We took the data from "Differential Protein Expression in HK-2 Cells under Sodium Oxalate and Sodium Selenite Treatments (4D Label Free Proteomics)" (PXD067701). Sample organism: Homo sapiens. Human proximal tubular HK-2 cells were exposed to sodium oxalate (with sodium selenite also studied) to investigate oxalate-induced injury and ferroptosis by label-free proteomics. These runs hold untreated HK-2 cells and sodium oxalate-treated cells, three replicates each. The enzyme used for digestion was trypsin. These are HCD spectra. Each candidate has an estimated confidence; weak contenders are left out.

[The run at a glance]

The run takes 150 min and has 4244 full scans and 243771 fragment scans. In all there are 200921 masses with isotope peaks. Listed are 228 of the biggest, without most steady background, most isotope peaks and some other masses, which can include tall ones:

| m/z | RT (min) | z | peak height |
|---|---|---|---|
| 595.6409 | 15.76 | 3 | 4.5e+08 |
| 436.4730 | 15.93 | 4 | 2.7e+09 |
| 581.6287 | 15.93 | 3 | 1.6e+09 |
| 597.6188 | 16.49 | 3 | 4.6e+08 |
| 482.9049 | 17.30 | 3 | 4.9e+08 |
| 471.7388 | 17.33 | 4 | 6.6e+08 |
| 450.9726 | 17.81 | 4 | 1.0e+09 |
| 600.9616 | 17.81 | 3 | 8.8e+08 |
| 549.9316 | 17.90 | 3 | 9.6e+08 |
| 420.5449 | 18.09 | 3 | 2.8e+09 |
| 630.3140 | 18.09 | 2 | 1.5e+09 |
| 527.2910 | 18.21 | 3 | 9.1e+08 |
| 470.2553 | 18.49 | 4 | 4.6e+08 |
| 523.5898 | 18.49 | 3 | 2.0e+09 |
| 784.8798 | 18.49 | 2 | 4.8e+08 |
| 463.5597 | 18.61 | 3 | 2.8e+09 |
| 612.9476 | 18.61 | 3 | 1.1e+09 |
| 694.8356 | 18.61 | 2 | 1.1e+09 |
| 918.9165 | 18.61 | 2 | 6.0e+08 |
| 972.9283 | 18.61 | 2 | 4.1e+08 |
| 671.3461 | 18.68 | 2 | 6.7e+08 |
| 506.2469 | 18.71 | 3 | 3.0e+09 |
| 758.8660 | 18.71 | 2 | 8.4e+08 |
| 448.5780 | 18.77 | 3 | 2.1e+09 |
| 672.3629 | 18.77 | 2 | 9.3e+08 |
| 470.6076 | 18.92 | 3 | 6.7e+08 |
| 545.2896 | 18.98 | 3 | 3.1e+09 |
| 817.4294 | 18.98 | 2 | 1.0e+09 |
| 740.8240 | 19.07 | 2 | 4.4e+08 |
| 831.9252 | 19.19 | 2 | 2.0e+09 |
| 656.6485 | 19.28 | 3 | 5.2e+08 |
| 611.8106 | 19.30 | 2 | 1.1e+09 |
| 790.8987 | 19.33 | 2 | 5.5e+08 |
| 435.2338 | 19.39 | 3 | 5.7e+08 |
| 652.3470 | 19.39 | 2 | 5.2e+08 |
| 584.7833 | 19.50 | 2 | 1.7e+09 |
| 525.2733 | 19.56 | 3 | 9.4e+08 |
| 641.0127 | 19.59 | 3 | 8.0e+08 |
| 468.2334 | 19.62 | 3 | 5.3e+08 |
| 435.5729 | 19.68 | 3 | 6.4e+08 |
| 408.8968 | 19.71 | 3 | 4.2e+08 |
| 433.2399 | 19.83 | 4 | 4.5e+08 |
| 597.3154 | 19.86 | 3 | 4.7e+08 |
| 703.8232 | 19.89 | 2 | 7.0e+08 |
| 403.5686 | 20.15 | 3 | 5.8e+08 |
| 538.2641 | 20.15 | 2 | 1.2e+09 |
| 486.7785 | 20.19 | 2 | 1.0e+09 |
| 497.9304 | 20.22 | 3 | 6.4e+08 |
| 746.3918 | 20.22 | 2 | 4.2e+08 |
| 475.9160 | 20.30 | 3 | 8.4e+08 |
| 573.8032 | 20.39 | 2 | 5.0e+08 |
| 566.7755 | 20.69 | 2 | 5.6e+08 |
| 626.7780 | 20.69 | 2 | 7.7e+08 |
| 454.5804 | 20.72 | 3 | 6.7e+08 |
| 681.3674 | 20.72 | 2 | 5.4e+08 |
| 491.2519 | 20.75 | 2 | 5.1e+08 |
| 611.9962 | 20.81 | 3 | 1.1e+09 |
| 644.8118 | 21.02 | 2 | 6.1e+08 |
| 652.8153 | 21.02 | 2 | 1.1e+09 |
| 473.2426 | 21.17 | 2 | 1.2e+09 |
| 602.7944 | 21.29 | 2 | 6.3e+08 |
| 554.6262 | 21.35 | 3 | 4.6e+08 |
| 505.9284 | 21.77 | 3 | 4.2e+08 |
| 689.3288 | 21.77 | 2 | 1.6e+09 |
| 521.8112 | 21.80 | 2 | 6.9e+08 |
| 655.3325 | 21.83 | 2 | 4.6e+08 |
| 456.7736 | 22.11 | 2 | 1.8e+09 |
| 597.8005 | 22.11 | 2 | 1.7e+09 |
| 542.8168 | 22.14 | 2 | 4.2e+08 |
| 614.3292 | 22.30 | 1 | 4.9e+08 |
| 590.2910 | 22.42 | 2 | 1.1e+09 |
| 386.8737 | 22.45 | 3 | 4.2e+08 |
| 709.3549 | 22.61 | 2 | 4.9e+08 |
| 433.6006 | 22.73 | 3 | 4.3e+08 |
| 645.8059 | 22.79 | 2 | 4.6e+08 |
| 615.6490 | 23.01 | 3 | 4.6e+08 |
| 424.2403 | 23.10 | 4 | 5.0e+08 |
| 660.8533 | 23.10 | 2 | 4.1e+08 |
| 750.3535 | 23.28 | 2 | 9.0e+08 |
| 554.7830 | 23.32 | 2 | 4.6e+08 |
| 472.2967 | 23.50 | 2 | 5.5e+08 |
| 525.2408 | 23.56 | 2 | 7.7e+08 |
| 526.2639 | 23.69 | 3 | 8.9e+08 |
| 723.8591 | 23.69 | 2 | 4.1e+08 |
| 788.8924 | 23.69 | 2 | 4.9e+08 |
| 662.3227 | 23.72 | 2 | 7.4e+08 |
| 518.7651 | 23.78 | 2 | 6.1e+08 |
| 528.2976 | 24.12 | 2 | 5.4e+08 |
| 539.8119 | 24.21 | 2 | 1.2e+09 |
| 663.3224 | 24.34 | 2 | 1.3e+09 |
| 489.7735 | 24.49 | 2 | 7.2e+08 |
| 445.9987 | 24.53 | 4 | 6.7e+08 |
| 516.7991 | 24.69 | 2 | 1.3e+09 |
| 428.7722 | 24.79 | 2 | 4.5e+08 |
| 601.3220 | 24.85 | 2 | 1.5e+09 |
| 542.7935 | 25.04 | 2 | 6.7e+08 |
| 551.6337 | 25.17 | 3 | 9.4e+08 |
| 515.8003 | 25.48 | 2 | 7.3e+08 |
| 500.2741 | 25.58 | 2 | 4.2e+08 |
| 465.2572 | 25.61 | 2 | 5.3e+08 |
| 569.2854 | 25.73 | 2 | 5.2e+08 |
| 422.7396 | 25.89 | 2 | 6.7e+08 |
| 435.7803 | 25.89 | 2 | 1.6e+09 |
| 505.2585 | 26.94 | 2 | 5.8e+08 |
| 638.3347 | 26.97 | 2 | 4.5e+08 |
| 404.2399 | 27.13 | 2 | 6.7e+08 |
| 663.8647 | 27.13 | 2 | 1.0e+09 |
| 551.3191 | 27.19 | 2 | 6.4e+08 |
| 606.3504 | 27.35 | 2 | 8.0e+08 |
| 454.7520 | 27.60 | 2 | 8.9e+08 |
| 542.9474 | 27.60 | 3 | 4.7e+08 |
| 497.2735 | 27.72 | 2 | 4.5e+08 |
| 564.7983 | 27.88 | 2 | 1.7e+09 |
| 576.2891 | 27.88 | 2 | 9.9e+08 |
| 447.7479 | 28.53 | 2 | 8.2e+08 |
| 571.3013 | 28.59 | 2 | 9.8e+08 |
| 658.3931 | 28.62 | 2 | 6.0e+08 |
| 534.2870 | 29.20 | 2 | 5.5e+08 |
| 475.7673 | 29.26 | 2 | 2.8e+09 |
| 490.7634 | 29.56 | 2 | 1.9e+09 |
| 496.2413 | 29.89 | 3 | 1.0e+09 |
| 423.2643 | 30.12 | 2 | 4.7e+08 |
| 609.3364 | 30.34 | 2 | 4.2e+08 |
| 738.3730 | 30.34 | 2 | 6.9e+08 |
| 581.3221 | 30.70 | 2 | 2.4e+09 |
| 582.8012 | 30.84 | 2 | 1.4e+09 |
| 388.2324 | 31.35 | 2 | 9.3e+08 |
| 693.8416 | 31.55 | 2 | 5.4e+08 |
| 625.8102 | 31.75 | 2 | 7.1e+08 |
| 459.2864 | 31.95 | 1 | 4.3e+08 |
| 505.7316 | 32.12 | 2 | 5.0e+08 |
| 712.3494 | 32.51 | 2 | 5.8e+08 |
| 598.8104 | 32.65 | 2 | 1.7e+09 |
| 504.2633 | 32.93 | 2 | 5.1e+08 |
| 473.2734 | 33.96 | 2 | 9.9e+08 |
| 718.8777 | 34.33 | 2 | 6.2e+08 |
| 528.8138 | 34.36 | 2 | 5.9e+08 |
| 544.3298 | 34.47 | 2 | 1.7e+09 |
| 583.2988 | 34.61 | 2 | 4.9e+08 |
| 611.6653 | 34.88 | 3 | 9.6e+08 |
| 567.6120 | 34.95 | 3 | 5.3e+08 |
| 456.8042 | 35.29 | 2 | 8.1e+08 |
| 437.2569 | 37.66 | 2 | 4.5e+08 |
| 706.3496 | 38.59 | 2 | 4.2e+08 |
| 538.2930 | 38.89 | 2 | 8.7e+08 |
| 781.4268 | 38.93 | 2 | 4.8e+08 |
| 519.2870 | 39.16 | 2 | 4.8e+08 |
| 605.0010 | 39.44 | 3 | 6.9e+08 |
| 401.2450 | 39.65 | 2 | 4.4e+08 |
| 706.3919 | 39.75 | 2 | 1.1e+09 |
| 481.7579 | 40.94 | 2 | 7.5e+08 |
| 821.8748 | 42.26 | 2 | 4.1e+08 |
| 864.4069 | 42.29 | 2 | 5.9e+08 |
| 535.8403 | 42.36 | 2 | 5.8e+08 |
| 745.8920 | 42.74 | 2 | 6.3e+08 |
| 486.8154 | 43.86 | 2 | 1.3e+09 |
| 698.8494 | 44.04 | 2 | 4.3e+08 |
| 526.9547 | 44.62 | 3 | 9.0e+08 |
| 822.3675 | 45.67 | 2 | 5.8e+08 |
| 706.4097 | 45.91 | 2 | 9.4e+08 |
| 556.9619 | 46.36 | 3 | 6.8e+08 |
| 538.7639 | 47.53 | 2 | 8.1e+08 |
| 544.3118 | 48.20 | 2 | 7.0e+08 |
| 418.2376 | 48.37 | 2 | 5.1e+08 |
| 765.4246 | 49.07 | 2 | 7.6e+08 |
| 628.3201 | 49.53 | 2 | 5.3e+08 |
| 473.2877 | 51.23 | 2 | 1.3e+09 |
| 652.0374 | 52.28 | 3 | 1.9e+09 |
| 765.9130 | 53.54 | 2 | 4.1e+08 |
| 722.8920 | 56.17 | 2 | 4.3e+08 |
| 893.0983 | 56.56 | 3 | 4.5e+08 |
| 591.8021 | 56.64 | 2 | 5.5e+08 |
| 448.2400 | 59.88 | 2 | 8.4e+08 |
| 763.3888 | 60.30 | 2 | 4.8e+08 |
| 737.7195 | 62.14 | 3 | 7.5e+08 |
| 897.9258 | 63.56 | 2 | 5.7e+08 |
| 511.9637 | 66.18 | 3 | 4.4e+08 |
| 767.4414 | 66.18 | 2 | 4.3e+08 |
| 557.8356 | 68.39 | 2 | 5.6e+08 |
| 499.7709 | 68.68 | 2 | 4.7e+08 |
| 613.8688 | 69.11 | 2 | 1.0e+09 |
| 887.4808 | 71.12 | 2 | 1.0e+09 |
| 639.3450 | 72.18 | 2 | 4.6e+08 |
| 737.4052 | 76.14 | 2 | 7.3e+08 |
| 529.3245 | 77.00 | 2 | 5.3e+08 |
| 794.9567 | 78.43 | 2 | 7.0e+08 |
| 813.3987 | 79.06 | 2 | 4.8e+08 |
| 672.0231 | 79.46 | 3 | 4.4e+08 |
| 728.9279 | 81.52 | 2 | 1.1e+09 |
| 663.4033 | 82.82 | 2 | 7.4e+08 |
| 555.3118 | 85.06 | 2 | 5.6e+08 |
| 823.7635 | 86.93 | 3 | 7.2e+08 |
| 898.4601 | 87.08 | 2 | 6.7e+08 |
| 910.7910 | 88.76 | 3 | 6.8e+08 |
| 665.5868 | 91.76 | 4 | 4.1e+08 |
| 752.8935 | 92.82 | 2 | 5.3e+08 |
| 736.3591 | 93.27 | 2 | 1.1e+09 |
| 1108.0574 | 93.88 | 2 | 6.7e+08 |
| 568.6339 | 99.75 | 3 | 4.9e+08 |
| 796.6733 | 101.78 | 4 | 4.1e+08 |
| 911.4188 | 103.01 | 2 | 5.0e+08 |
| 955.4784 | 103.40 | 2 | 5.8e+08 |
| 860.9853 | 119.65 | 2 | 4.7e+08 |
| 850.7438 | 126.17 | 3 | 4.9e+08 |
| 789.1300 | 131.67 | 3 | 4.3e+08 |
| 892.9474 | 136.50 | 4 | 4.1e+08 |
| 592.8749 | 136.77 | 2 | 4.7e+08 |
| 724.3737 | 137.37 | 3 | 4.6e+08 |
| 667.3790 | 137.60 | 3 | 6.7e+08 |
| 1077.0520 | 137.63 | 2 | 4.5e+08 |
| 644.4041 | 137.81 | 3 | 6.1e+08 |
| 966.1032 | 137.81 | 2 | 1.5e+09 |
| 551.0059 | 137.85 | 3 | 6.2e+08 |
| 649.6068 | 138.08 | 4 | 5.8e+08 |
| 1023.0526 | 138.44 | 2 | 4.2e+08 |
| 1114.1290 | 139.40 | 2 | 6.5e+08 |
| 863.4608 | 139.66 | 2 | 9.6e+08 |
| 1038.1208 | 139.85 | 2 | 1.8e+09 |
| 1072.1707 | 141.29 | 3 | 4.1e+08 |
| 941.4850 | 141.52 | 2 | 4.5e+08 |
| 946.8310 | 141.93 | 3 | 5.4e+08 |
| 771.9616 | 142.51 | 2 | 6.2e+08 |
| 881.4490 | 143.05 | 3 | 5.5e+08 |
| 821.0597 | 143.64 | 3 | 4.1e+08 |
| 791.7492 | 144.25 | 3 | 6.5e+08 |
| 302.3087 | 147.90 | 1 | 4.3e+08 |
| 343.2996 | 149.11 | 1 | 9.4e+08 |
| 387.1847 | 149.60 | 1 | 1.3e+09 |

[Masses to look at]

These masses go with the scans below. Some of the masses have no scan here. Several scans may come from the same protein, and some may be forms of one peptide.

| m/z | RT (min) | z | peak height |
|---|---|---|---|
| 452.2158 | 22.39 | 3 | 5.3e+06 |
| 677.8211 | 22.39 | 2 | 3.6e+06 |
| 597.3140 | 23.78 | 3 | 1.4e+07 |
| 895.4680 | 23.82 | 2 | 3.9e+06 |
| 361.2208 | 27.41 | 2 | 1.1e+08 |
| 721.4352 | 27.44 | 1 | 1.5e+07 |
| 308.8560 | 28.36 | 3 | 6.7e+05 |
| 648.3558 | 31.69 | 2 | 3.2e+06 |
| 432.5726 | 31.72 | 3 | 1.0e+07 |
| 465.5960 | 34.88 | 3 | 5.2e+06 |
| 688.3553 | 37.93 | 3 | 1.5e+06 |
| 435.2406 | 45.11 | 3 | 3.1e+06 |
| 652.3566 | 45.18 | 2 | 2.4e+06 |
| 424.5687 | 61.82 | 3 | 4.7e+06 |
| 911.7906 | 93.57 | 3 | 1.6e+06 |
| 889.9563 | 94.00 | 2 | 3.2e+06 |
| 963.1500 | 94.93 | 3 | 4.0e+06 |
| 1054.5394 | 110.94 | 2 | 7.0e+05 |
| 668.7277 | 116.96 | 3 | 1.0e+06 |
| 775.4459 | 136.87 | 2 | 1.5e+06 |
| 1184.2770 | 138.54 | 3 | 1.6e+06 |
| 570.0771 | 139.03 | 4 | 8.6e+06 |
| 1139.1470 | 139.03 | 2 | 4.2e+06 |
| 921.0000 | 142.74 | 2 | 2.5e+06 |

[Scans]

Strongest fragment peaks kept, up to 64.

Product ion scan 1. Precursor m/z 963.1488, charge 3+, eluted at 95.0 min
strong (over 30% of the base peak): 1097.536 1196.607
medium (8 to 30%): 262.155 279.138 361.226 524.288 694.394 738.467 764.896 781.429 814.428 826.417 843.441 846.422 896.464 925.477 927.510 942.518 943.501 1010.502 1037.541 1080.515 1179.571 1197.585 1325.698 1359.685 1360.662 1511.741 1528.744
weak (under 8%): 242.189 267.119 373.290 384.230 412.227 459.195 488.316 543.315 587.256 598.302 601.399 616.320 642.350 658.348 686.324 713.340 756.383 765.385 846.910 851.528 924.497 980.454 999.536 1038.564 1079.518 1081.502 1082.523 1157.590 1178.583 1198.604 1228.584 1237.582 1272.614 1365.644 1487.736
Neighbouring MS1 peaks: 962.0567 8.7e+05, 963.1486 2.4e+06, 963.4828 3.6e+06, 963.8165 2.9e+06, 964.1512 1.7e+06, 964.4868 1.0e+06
Fragment ions: {"y2 +SR": 262.155, "y3 +V": 361.226, "y4 +Y": 524.288, "y6 +GI": 694.394, "y7 +S": 781.429, "y8 +D": 896.464, "y9 +N": 1010.502, "y10 +S": 1097.536, "y11 +V": 1196.607, "y12 +Y": 1359.685, "y13 +Q": 1487.736, "y20++": 1079.518, "b5": 412.227, "b7 +GF": 616.320, "b9 +NI": 843.441, "b10 +V": 942.518, "b11 +G": 999.536, "b13 +GT": 1157.590, "b14 +D": 1272.614, "b16 +QQ": 1528.744, "y10-NH3": 1080.515, "y11-H2O": 1178.583, "y11-NH3": 1179.571, "b7-H2O": 598.302, "b8-NH3": 713.340, "b9-NH3": 826.417, "b10-H2O": 924.497, "b10-NH3": 925.477, "b12-H2O": 1038.564, "b16-NH3": 1511.741, "a5": 384.230}
ID: GPSGLGFNIVGGTDQQYVSNDSGIYVSR - 99%
From: Synaptojanin-2-binding protein (SYNJ2BP, P57105)

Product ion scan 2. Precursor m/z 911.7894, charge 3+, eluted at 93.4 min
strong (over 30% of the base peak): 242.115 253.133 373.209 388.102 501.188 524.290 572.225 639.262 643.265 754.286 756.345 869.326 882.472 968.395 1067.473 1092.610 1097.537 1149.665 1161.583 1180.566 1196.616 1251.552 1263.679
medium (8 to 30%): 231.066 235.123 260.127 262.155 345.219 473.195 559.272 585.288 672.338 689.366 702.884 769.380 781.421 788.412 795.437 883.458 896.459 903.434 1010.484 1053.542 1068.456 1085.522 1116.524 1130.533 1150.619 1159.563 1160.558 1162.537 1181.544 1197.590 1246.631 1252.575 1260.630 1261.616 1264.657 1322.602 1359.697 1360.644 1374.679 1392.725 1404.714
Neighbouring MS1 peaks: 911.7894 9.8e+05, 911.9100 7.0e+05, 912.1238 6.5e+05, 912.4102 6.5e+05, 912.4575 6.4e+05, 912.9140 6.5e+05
Against scan 1, the neutral mass is about 154.08 Da lighter. The peaks in common include that scan's y2, y4, y7, y8, y10 and y11. Shifted by that mass: scan 1's b9 to 689.366 (b7 here), b16 to 1374.679 (b14 here).
Fragment ions: {"y2 +SR": 262.155, "y4 +YV": 524.290, "y7 +SGI": 781.421, "y8 +D": 896.459, "y10 +SN": 1097.537, "y11 +V": 1196.616, "b7": 689.366, "b13": 1246.631, "b14 +Q": 1374.679, "b7-NH3": 672.338}
ID: SGLGFNIVGGTDQQYVSNDSGIYVSR - 90%
From: Synaptojanin-2-binding protein (SYNJ2BP, P57105)

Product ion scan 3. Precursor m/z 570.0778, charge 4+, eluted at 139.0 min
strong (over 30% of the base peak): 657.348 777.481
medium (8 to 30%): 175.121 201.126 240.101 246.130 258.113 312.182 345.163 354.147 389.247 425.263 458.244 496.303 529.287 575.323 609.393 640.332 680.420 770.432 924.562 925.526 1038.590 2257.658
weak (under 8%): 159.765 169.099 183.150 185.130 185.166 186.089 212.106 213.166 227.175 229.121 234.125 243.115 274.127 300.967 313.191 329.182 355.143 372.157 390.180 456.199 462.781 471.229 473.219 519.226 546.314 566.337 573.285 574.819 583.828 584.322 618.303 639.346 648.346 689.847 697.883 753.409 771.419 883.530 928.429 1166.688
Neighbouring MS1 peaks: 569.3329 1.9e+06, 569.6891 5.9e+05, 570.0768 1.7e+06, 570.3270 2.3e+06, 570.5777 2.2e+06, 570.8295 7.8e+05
Fragment ions: {"y1 +R": 175.121, "y2 +H": 312.182, "y3 +I": 425.263, "y4 +A": 496.303, "y5 +I": 609.393, "y6 +A": 680.420, "y7 +P": 777.481, "y7++": 389.247, "y8 +F": 924.562, "y8++": 462.781, "y9 +N": 1038.590, "y10++ +Q": 583.828, "y11++ +E": 648.346, "y12++ +V": 697.883, "b2 +C(cam)I": 274.127, "b3 +A": 345.163, "b4 +L": 458.244, "b5 +A": 529.287, "b6 +Q": 657.348, "b7 +L": 770.432, "b8 +L": 883.530, "y10-NH3++": 575.323, "y11-H2O++": 639.346, "b6-NH3": 640.332, "b7-NH3": 753.409, "a2": 246.130, "internal PA": 169.099, "internal IA": 185.130, "internal VE-CO": 201.126, "internal VE": 229.121, "internal EQ-H2O": 240.101, "internal EQ": 258.113, "internal LAQ": 313.191, "internal EQN-H2O": 354.147, "internal EQN": 372.157, "internal QNF": 390.180, "internal VEQN": 471.229, "internal EQNF": 519.226}
ID: C(cam)IALAQLLVEQNFPAIAIHR - 99%
From: Spliceosome RNA helicase DDX39B (DDX39B, Q13838)

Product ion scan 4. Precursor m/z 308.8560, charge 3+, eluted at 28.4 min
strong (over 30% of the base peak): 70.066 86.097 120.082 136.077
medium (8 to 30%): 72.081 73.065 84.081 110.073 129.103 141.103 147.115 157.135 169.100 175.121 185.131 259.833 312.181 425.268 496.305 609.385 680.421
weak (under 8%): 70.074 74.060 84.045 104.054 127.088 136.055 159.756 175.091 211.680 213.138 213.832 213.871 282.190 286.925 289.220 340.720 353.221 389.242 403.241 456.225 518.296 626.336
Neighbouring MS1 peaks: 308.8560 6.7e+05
Against scan 3, this peptide measures about 1352.74 Da lighter. Recurring here: that scan's y1, y2, y3, y4, y5, y6 and y7++.
Fragment ions: {"y1 +R": 175.121, "y2 +H": 312.181, "y3 +I": 425.268, "y3++": 213.138, "y4 +A": 496.305, "y5 +I": 609.385, "y6 +A": 680.421, "y6++": 340.720, "y7++ +P": 389.242, "y7+++": 259.833, "internal PA-CO": 141.103, "internal AI-CO": 157.135, "internal PA": 169.100, "internal AI": 185.131, "internal PAIA": 353.221, "immonium P": 70.066, "immonium L/I": 86.097, "immonium H": 110.073, "immonium F": 120.082}
ID: FPAIAIHR - 99%
From: Spliceosome RNA helicase DDX39B (DDX39B, Q13838) (or a close relative)

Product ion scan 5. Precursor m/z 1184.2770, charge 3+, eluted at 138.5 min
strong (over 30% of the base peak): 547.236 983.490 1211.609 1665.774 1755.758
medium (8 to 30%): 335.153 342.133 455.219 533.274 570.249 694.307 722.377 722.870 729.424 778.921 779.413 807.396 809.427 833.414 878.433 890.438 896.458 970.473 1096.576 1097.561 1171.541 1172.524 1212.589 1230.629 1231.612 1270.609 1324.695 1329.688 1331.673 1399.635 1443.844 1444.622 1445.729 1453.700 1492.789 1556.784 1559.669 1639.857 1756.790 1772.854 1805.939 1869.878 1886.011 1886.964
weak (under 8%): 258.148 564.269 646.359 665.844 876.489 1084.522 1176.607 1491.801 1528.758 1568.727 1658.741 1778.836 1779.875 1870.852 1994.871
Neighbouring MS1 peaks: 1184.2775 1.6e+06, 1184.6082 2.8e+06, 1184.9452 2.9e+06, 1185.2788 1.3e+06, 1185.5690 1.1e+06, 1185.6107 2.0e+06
Fragment ions: {"y4": 533.274, "y5 +I": 646.359, "y6 +Y": 809.427, "y7 +S": 896.458, "y8 +S": 983.490, "y9 +I": 1096.576, "y10 +D": 1211.609, "y11 +I": 1324.695, "y12 +E": 1453.700, "y13 +D": 1568.727, "y14++ +P": 833.414, "b10": 1230.629, "b11 +V": 1329.688, "b12++ +N": 722.377, "b13++ +I": 778.921, "b16 +SEL": 1886.011, "y7-H2O": 878.433, "b10-H2O": 1212.589, "internal PDE": 342.133, "internal ELPD": 455.219, "internal PDEID": 570.249}
ID: ILNDVQDRFEVNISELPDEIDISSYIEQTR - 99%
From: Spliceosome RNA helicase DDX39B (DDX39B, Q13838)
Probable second peptide in the scan: SLGIENPVC(cam)EVSNYLFPDC(cam)R (2+), giving b3 258.148, y2 335.153, y4 547.236, y5 694.307, y6 807.396, b9 970.473, y9 1171.541, y10 1270.609, y13 1658.741

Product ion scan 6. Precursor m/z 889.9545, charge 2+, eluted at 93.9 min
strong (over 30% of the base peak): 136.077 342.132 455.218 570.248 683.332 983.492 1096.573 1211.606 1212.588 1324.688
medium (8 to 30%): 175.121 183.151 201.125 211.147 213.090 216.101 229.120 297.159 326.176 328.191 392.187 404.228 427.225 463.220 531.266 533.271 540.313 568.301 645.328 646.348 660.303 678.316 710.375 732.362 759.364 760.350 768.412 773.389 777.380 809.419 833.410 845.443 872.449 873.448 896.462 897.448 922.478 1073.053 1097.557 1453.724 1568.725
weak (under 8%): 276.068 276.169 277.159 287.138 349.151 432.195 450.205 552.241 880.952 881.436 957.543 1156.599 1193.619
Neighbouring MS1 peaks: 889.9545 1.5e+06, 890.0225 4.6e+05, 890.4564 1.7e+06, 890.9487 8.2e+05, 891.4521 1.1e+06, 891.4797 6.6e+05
Against scan 5, this peptide measures about 1771.91 Da lighter. The peaks in common include scan 5's y7, y8, y9, y10, y11, y12, y13 and y14++.
Fragment ions: {"y1 +R": 175.121, "y2 +T": 276.169, "y3 +Q": 404.228, "y4 +E": 533.271, "y5 +I": 646.348, "y6 +Y": 809.419, "y7 +S": 896.462, "y8 +S": 983.492, "y9 +I": 1096.573, "y10 +D": 1211.606, "y11 +I": 1324.688, "y12 +E": 1453.724, "y13 +D": 1568.725, "y14++ +P": 833.410, "b2 +LP": 211.147, "b3 +D": 326.176, "b4 +E": 455.218, "b5 +I": 568.301, "b6 +D": 683.332, "a2": 183.151, "a4": 427.225, "prec-H2O++": 880.952, "prec-NH3++": 881.436, "internal IS": 201.125, "internal PD": 213.090, "internal ID": 229.120, "internal YI": 277.159, "internal PDE": 342.132, "internal PDEID": 570.248, "immonium Y": 136.077}
ID: LPDEIDISSYIEQTR - 99%
From: Spliceosome RNA helicase DDX39B (DDX39B, Q13838)

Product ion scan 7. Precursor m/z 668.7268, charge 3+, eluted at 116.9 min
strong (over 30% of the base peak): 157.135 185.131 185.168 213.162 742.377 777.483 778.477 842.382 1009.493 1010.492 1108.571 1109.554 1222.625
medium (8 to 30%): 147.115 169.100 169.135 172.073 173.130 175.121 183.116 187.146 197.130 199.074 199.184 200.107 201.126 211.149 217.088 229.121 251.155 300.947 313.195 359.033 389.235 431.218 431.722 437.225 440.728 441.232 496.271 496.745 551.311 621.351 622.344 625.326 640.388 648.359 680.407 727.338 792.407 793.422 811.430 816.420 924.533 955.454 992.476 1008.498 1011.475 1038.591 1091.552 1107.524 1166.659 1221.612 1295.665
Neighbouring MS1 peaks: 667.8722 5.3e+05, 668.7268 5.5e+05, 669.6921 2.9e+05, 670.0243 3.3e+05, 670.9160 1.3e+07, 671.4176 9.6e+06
Compared with scan 3, the neutral mass is about 273.12 Da lighter. Recurring here: that scan's y1, y6, y7, y9 and y11++.
Fragment ions: {"y1 +R": 175.121, "y6": 680.407, "y7 +P": 777.483, "y7++": 389.235, "y8 +F": 924.533, "y9 +N": 1038.591, "y10 +Q": 1166.659, "y11 +E": 1295.665, "y11++": 648.359, "b2 +AL": 185.131, "a2": 157.135}
ID: ALAQLLVEQNFPAIAIHR - 80%
From: Spliceosome RNA helicase DDX39B (DDX39B, Q13838) (or a close relative), if the peptide is right

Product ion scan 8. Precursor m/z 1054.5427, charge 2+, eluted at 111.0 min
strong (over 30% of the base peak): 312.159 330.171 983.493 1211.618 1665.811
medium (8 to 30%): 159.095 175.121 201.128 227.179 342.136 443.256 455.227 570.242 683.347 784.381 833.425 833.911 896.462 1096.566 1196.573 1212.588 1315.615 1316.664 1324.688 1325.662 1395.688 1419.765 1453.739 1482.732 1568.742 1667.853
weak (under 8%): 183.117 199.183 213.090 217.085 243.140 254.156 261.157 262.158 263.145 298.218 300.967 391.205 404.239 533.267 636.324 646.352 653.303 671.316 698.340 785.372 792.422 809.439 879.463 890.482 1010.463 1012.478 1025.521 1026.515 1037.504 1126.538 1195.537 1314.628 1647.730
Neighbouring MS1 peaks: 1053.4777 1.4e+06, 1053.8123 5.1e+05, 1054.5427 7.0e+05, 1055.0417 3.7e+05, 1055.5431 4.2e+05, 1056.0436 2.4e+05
Compared with scan 6, this peptide measures about 329.18 Da heavier. Shared peaks include scan 6's y7, y8, y9, y10, y11, y12, y13 and y14++. Shifted by that mass: scan 6's b4 to 784.381 (b7 here).
Fragment ions: {"y1 +R": 175.121, "y4 +EQT": 533.267, "y5 +I": 646.352, "y6 +Y": 809.439, "y7 +S": 896.462, "y8 +S": 983.493, "y9 +I": 1096.566, "y10 +D": 1211.618, "y11 +I": 1324.688, "y12 +E": 1453.739, "y13 +D": 1568.742, "y14 +P": 1665.811, "y14++": 833.425, "b2 +IS": 201.128, "b3 +E": 330.171, "b4 +L": 443.256, "b7 +PDE": 784.381, "b9 +ID": 1012.478, "b11 +IS": 1212.588, "b2-H2O": 183.117, "b3-H2O": 312.159, "b8-H2O": 879.463, "internal PD": 213.090, "internal SE": 217.085, "internal PDE": 342.136, "internal PDEID": 570.242}
ID: ISELPDEIDISSYIEQTR - 99%
From: Spliceosome RNA helicase DDX39B (DDX39B, Q13838)

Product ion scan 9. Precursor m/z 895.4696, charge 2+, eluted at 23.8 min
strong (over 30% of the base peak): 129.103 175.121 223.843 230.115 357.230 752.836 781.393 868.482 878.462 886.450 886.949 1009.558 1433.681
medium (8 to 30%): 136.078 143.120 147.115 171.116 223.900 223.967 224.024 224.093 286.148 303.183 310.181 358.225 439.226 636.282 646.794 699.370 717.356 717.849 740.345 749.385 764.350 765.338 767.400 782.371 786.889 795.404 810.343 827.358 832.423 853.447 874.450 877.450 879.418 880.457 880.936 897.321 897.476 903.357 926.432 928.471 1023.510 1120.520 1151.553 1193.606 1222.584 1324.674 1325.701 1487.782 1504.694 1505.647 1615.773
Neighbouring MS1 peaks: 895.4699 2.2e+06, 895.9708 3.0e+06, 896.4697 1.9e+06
Fragment ions: {"y1 +R": 175.121, "y2 +Q": 303.183, "y8": 1023.510, "y9 +Q": 1151.553, "y10 +A": 1222.584, "y12 +PN": 1433.681, "y12++": 717.356, "y13++ +R": 795.404, "b3 +LSR": 357.230, "b9": 1009.558, "b11 +PS": 1193.606, "b12 +M": 1324.674, "b14 +YQ": 1615.773, "y2-NH3": 286.148, "y6-NH3": 764.350, "y7-NH3": 877.450, "y7-NH3++": 439.226, "y13-NH3++": 786.889, "b8-H2O": 878.462, "b8-NH3": 879.418, "prec-H2O++": 886.450, "prec-NH3++": 886.949, "immonium Y": 136.078}
ID: LSRPNAQELPSMYQR - 99%
From: Prohibitin-2 (PHB2, Q99623)

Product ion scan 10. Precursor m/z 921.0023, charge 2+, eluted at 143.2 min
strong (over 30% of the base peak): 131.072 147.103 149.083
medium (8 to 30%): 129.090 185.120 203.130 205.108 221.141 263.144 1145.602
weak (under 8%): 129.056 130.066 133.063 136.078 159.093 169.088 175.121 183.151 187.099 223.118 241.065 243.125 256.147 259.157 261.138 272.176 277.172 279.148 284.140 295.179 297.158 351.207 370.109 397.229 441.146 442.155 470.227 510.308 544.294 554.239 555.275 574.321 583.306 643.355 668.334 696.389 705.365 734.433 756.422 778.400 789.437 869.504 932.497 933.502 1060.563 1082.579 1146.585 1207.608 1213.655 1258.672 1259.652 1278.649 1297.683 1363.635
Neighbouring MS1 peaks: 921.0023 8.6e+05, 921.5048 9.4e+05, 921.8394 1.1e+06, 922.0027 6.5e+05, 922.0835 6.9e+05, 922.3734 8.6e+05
Fragment ions: {"y7": 789.437, "y9 +GS": 933.502, "y11 +PD": 1145.602, "y12 +L": 1258.672, "b2 +WP": 284.140, "b3 +W": 470.227, "b4 +L": 583.306, "b5 +L": 696.389, "a2": 256.147, "immonium W": 159.093}
ID: WPWLLPDGSPVDIFAK - 30%
From: Parafibromin (CDC73, Q6P1J9), if the peptide is right

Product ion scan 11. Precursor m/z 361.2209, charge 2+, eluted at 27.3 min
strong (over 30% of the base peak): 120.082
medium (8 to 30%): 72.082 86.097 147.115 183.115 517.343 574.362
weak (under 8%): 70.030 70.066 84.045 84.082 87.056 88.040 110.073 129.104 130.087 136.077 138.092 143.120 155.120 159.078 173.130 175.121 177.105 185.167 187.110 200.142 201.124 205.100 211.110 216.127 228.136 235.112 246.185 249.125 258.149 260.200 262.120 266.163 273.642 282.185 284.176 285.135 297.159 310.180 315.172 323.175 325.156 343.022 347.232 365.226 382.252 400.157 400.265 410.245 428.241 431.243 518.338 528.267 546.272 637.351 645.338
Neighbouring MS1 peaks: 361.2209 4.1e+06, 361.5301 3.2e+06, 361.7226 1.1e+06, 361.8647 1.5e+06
Fragment ions: {"y1 +K": 147.115, "y2 +I": 260.200, "y3 +S": 347.232, "y5 +GL": 517.343, "y6 +G": 574.362, "b2 +FG": 205.100, "b3 +G": 262.120, "y1-H2O": 129.104, "y1-NH3": 130.087, "a2": 177.105, "internal LS-CO": 173.130, "internal LS-H2O": 183.115, "internal LS": 201.124, "internal GGL": 228.136, "internal GLS": 258.149, "internal GGLS": 315.172, "immonium K-NH3": 84.082, "immonium L/I": 86.097, "immonium F": 120.082}
ID: FGGLSIK - 98%
From: Spliceosome RNA helicase DDX39B (DDX39B, Q13838) (or a close relative)

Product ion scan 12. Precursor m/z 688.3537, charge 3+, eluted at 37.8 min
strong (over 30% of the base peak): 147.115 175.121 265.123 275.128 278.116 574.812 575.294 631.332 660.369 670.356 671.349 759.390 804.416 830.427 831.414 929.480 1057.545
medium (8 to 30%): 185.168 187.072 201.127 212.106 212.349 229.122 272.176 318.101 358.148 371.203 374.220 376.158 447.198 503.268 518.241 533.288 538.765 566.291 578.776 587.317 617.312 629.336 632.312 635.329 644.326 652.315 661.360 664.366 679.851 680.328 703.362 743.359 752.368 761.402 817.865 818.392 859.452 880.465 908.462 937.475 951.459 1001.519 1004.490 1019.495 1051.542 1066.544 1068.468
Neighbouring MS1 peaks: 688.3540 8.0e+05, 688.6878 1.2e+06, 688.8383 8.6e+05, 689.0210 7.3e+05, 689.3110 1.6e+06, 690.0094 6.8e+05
Fragment ions: {"y1 +R": 175.121, "y3 +AQ": 374.220, "y4 +E": 503.268, "y5 +Q": 631.332, "y6 +Q": 759.390, "y7 +A": 830.427, "y8 +V": 929.480, "y9 +Q": 1057.545, "b11++": 617.312, "b3-H2O": 376.158, "b4-H2O": 447.198, "b12-NH3++": 644.326, "a2": 265.123}
ID: EYTAAVEAK(carb)QVAQQEAQR - 40%
From: Prohibitin-2 (PHB2, Q99623), if the peptide is right

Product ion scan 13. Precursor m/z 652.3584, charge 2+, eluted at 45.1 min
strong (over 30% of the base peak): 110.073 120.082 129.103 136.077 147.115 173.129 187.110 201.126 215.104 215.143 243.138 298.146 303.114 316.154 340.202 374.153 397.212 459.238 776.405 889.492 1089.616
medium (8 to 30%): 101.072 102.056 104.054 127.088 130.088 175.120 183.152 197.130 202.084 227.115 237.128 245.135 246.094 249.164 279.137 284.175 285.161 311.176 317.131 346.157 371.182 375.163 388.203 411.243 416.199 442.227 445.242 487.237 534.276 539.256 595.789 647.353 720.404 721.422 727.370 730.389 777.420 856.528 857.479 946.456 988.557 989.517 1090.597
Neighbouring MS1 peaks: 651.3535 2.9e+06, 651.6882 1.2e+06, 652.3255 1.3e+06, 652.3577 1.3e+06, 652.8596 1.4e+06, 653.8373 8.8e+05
Fragment ions: {"y1 +K": 147.115, "y2 +H": 284.175, "y4 +SY": 534.276, "y5 +L": 647.353, "y6 +E": 776.405, "y7 +L": 889.492, "y7++": 445.242, "y8 +V": 988.557, "y9 +T": 1089.616, "b2 +DV": 215.104, "b3 +T": 316.154, "b8": 857.479, "y1-H2O": 129.103, "y1-NH3": 130.088, "b3-H2O": 298.146, "b4-H2O": 397.212, "a2": 187.110, "immonium E": 102.056, "immonium H": 110.073, "immonium Y": 136.077}
ID: DVTVLELSYHK - 99%
From: Parafibromin (CDC73, Q6P1J9)

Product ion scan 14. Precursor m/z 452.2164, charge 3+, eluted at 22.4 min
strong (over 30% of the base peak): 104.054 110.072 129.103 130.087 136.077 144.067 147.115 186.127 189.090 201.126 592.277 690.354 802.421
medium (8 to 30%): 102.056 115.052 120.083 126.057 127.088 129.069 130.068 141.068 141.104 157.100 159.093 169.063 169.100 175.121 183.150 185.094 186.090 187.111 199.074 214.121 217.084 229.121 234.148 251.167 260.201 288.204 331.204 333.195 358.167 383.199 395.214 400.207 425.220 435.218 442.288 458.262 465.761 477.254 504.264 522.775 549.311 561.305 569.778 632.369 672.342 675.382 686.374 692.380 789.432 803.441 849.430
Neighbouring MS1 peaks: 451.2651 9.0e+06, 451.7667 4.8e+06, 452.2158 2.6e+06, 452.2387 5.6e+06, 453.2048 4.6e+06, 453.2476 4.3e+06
Fragment ions: {"y1 +K": 147.115, "y2 +L": 260.201, "y5 +GMT": 549.311, "y6 +H": 686.374, "y7 +Y": 849.430, "y7++": 425.220, "y9++ +GT": 504.264, "y10++ +M": 569.778, "b2 +DT": 217.084, "y1-H2O": 129.103, "y1-NH3": 130.087, "b2-H2O": 199.074, "a2": 189.090, "immonium M": 104.054, "immonium H": 110.072, "immonium Y": 136.077}
ID: DTMGTYHGMTLK - 99%
From: Parafibromin (CDC73, Q6P1J9)

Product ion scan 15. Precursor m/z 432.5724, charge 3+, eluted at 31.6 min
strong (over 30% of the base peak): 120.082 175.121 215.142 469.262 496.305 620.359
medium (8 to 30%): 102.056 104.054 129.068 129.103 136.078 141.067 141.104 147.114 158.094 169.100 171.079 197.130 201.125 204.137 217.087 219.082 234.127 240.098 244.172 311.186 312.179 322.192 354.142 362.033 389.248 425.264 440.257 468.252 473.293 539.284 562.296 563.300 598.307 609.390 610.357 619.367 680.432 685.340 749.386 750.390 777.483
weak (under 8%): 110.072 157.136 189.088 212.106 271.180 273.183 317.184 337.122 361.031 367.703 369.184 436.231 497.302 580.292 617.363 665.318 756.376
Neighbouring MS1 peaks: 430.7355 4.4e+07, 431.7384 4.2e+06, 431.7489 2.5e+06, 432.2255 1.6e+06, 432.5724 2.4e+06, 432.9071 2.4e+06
Compared with scan 4, this peptide measures about 371.15 Da heavier. Recurring here: that scan's y1, y2, y3, y4, y5, y6 and y7++.
Fragment ions: {"y1 +R": 175.121, "y2 +H": 312.179, "y3 +I": 425.264, "y4 +A": 496.305, "y5 +I": 609.390, "y6 +A": 680.432, "y7 +P": 777.483, "y7++": 389.248, "y1-NH3": 158.094, "b2-H2O": 240.098, "b3-H2O": 354.142, "a1": 102.056, "internal AIH": 322.192, "immonium H": 110.072, "immonium F": 120.082}
ID: EQNFPAIAIHR - 99%
From: Spliceosome RNA helicase DDX39B (DDX39B, Q13838) (or a close relative)

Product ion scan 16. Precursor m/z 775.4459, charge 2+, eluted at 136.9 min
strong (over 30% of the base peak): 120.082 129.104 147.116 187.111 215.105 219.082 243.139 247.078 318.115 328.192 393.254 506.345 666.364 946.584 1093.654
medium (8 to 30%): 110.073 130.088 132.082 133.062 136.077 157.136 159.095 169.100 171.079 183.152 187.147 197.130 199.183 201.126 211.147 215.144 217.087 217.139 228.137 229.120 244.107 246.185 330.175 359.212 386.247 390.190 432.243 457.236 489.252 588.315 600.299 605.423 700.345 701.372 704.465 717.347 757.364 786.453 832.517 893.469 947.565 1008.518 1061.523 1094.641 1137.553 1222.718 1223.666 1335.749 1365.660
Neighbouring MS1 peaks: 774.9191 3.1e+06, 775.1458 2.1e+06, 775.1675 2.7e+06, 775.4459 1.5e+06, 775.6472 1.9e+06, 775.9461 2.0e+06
Fragment ions: {"y1 +K": 147.116, "y2 +V": 246.185, "y3 +F": 393.254, "y4 +I": 506.345, "y8": 946.584, "y9 +F": 1093.654, "y10 +E": 1222.718, "b2 +DV": 215.105, "b3 +L": 328.192, "b4 +E": 457.236, "y1-H2O": 129.104, "y1-NH3": 130.088, "b6-H2O": 700.345, "a2": 187.111, "internal FNQV": 489.252, "immonium F": 120.082}
ID: DVLEFNQVVIFVK - 99%
From: Spliceosome RNA helicase DDX39B (DDX39B, Q13838)

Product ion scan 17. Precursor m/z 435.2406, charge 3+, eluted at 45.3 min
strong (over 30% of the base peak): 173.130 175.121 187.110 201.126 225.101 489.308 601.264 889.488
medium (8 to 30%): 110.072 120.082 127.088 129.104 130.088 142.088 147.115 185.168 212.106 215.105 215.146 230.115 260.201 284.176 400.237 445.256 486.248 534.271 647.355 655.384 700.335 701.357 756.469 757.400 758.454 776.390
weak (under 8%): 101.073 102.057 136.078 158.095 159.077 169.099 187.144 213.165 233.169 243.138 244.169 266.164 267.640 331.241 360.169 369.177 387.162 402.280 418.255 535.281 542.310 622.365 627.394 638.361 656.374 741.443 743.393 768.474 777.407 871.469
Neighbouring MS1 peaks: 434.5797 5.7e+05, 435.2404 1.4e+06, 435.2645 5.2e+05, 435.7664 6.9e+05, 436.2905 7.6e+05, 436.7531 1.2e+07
Same neutral mass as scan 13, at another charge and at about the same time. Shared peaks include that scan's b2, y1, y2, y4, y5, y6 and y7.
Fragment ions: {"y1 +K": 147.115, "y2 +H": 284.176, "y4 +SY": 534.271, "y4++": 267.640, "y5 +L": 647.355, "y6 +E": 776.390, "y7 +L": 889.488, "b2 +DV": 215.105, "y1-H2O": 129.104, "y1-NH3": 130.088, "y2-H2O": 266.164, "y7-H2O": 871.469, "a2": 187.110, "immonium E": 102.057, "immonium H": 110.072, "immonium Y": 136.078}
ID: DVTVLELSYHK - 99%
From: Parafibromin (CDC73, Q6P1J9)

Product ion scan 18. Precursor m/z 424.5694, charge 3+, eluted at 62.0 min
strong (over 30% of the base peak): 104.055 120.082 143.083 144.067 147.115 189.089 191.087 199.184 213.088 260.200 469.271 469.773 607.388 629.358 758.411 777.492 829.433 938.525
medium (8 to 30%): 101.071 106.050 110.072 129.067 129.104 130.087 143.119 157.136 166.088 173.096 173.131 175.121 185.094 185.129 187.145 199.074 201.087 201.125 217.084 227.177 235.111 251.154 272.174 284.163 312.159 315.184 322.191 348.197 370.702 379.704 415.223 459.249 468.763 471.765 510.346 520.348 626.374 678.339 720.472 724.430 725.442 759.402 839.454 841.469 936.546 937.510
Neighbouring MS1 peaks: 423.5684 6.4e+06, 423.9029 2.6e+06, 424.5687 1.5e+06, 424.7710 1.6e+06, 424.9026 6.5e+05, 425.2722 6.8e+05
Fragment ions: {"y1 +R": 175.121, "y2 +F": 322.191, "y3 +H": 459.249, "y5 +GL": 629.358, "y5++": 315.184, "y6 +E": 758.411, "y6++": 379.704, "y7 +A": 829.433, "y7++": 415.223, "y8++ +L": 471.765, "b2 +DT": 217.084, "y6-H2O++": 370.702, "b2-H2O": 199.074, "b3-H2O": 312.159, "a2": 189.089, "immonium H": 110.072, "immonium F": 120.082}
ID: DTILAEGLHFR - 99%
From: Prohibitin-2 (PHB2, Q99623)

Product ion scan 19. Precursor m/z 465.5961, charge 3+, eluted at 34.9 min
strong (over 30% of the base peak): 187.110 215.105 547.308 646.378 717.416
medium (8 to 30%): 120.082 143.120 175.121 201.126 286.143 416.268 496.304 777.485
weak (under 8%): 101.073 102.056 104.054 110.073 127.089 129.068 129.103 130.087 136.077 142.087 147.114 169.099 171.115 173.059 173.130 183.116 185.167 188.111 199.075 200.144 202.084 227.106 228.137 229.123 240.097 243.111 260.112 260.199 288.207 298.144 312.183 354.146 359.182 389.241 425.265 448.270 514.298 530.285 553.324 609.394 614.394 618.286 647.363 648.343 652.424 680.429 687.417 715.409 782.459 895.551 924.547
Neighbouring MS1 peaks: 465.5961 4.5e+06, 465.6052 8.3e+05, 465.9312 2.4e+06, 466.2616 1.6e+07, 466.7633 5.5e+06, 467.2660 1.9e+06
Compared with scan 15, the neutral mass is about 99.07 Da heavier. The peaks in common include scan 15's y1, y2, y3, y4, y5, y6, y7 and y7++.
Fragment ions: {"y1 +R": 175.121, "y2 +H": 312.183, "y3 +I": 425.265, "y4 +A": 496.304, "y5 +I": 609.394, "y6 +A": 680.429, "y7 +P": 777.485, "y7++": 389.241, "y8 +F": 924.547, "y11++ +EQN": 648.343, "b2 +VE": 229.123, "b5 +QNF": 618.286, "a2": 201.126, "immonium Q": 101.073, "immonium E": 102.056, "immonium H": 110.073, "immonium F": 120.082}
ID: VEQNFPAIAIHR - 99%
From: Spliceosome RNA helicase DDX39B (DDX39B, Q13838) (or a close relative)

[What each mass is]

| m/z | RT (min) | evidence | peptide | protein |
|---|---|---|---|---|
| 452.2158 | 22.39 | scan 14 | DTMGTYHGMTLK | CDC73 |
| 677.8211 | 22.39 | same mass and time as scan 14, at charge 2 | DTMGTYHGMTLK | CDC73 |
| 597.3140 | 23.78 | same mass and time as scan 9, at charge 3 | LSRPNAQELPSMYQR | PHB2 |
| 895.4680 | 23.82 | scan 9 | LSRPNAQELPSMYQR | PHB2 |
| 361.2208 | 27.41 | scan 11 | FGGLSIK | DDX39B (or a close relative) |
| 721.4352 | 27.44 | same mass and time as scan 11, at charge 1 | FGGLSIK | DDX39B (or a close relative) |
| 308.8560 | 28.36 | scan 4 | FPAIAIHR | DDX39B (or a close relative) |
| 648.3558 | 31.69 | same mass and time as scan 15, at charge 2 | EQNFPAIAIHR | DDX39B (or a close relative) |
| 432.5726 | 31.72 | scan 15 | EQNFPAIAIHR | DDX39B (or a close relative) |
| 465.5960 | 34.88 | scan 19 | VEQNFPAIAIHR | DDX39B (or a close relative) |
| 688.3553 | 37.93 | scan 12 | EYTAAVEAK(carb)QVAQQEAQR (only a guess) | PHB2, if the peptide is right |
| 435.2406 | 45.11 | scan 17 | DVTVLELSYHK | CDC73 |
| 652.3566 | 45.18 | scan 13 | DVTVLELSYHK | CDC73 |
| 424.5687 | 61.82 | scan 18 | DTILAEGLHFR | PHB2 |
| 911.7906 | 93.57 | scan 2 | SGLGFNIVGGTDQQYVSNDSGIYVSR | SYNJ2BP |
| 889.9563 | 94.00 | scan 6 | LPDEIDISSYIEQTR | DDX39B |
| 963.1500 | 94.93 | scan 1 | GPSGLGFNIVGGTDQQYVSNDSGIYVSR | SYNJ2BP |
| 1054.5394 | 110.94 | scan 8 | ISELPDEIDISSYIEQTR | DDX39B |
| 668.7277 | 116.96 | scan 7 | ALAQLLVEQNFPAIAIHR (uncertain) | DDX39B (or a close relative), if the peptide is right |
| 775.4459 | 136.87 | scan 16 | DVLEFNQVVIFVK | DDX39B |
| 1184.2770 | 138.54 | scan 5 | ILNDVQDRFEVNISELPDEIDISSYIEQTR | DDX39B |
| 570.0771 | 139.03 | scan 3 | C(cam)IALAQLLVEQNFPAIAIHR | DDX39B |
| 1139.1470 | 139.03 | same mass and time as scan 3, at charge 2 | C(cam)IALAQLLVEQNFPAIAIHR | DDX39B |
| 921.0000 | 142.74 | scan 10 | WPWLLPDGSPVDIFAK (only a guess) | CDC73, if the peptide is right |

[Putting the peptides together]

- Scans 1 and 2: 2 peptides of Synaptojanin-2-binding protein (SYNJ2BP, P57105). These scans cover residues 19-46 of its 145 residues.
- Scans 3, 4, 5, 6, 8, 11, 15, 16 and 19: 9 peptides of Spliceosome RNA helicase DDX39B (DDX39B, Q13838). These scans cover residues 149-155, 283-295, 300-319 and 399-428 of its 428 residues. 4 of the peptides could also come from a close relative. Scan 7 may belong here too.
- Scans 9 and 18: 2 peptides of Prohibitin-2 (PHB2, Q99623). These scans cover residues 61-71 and 109-123 of its 299 residues. Scan 12 may belong here too.
- Scans 13, 14 and 17: 2 peptides of Parafibromin (CDC73, Q6P1J9). These scans cover residues 310-321 and 493-503 of its 531 residues. Scan 10 may belong here too.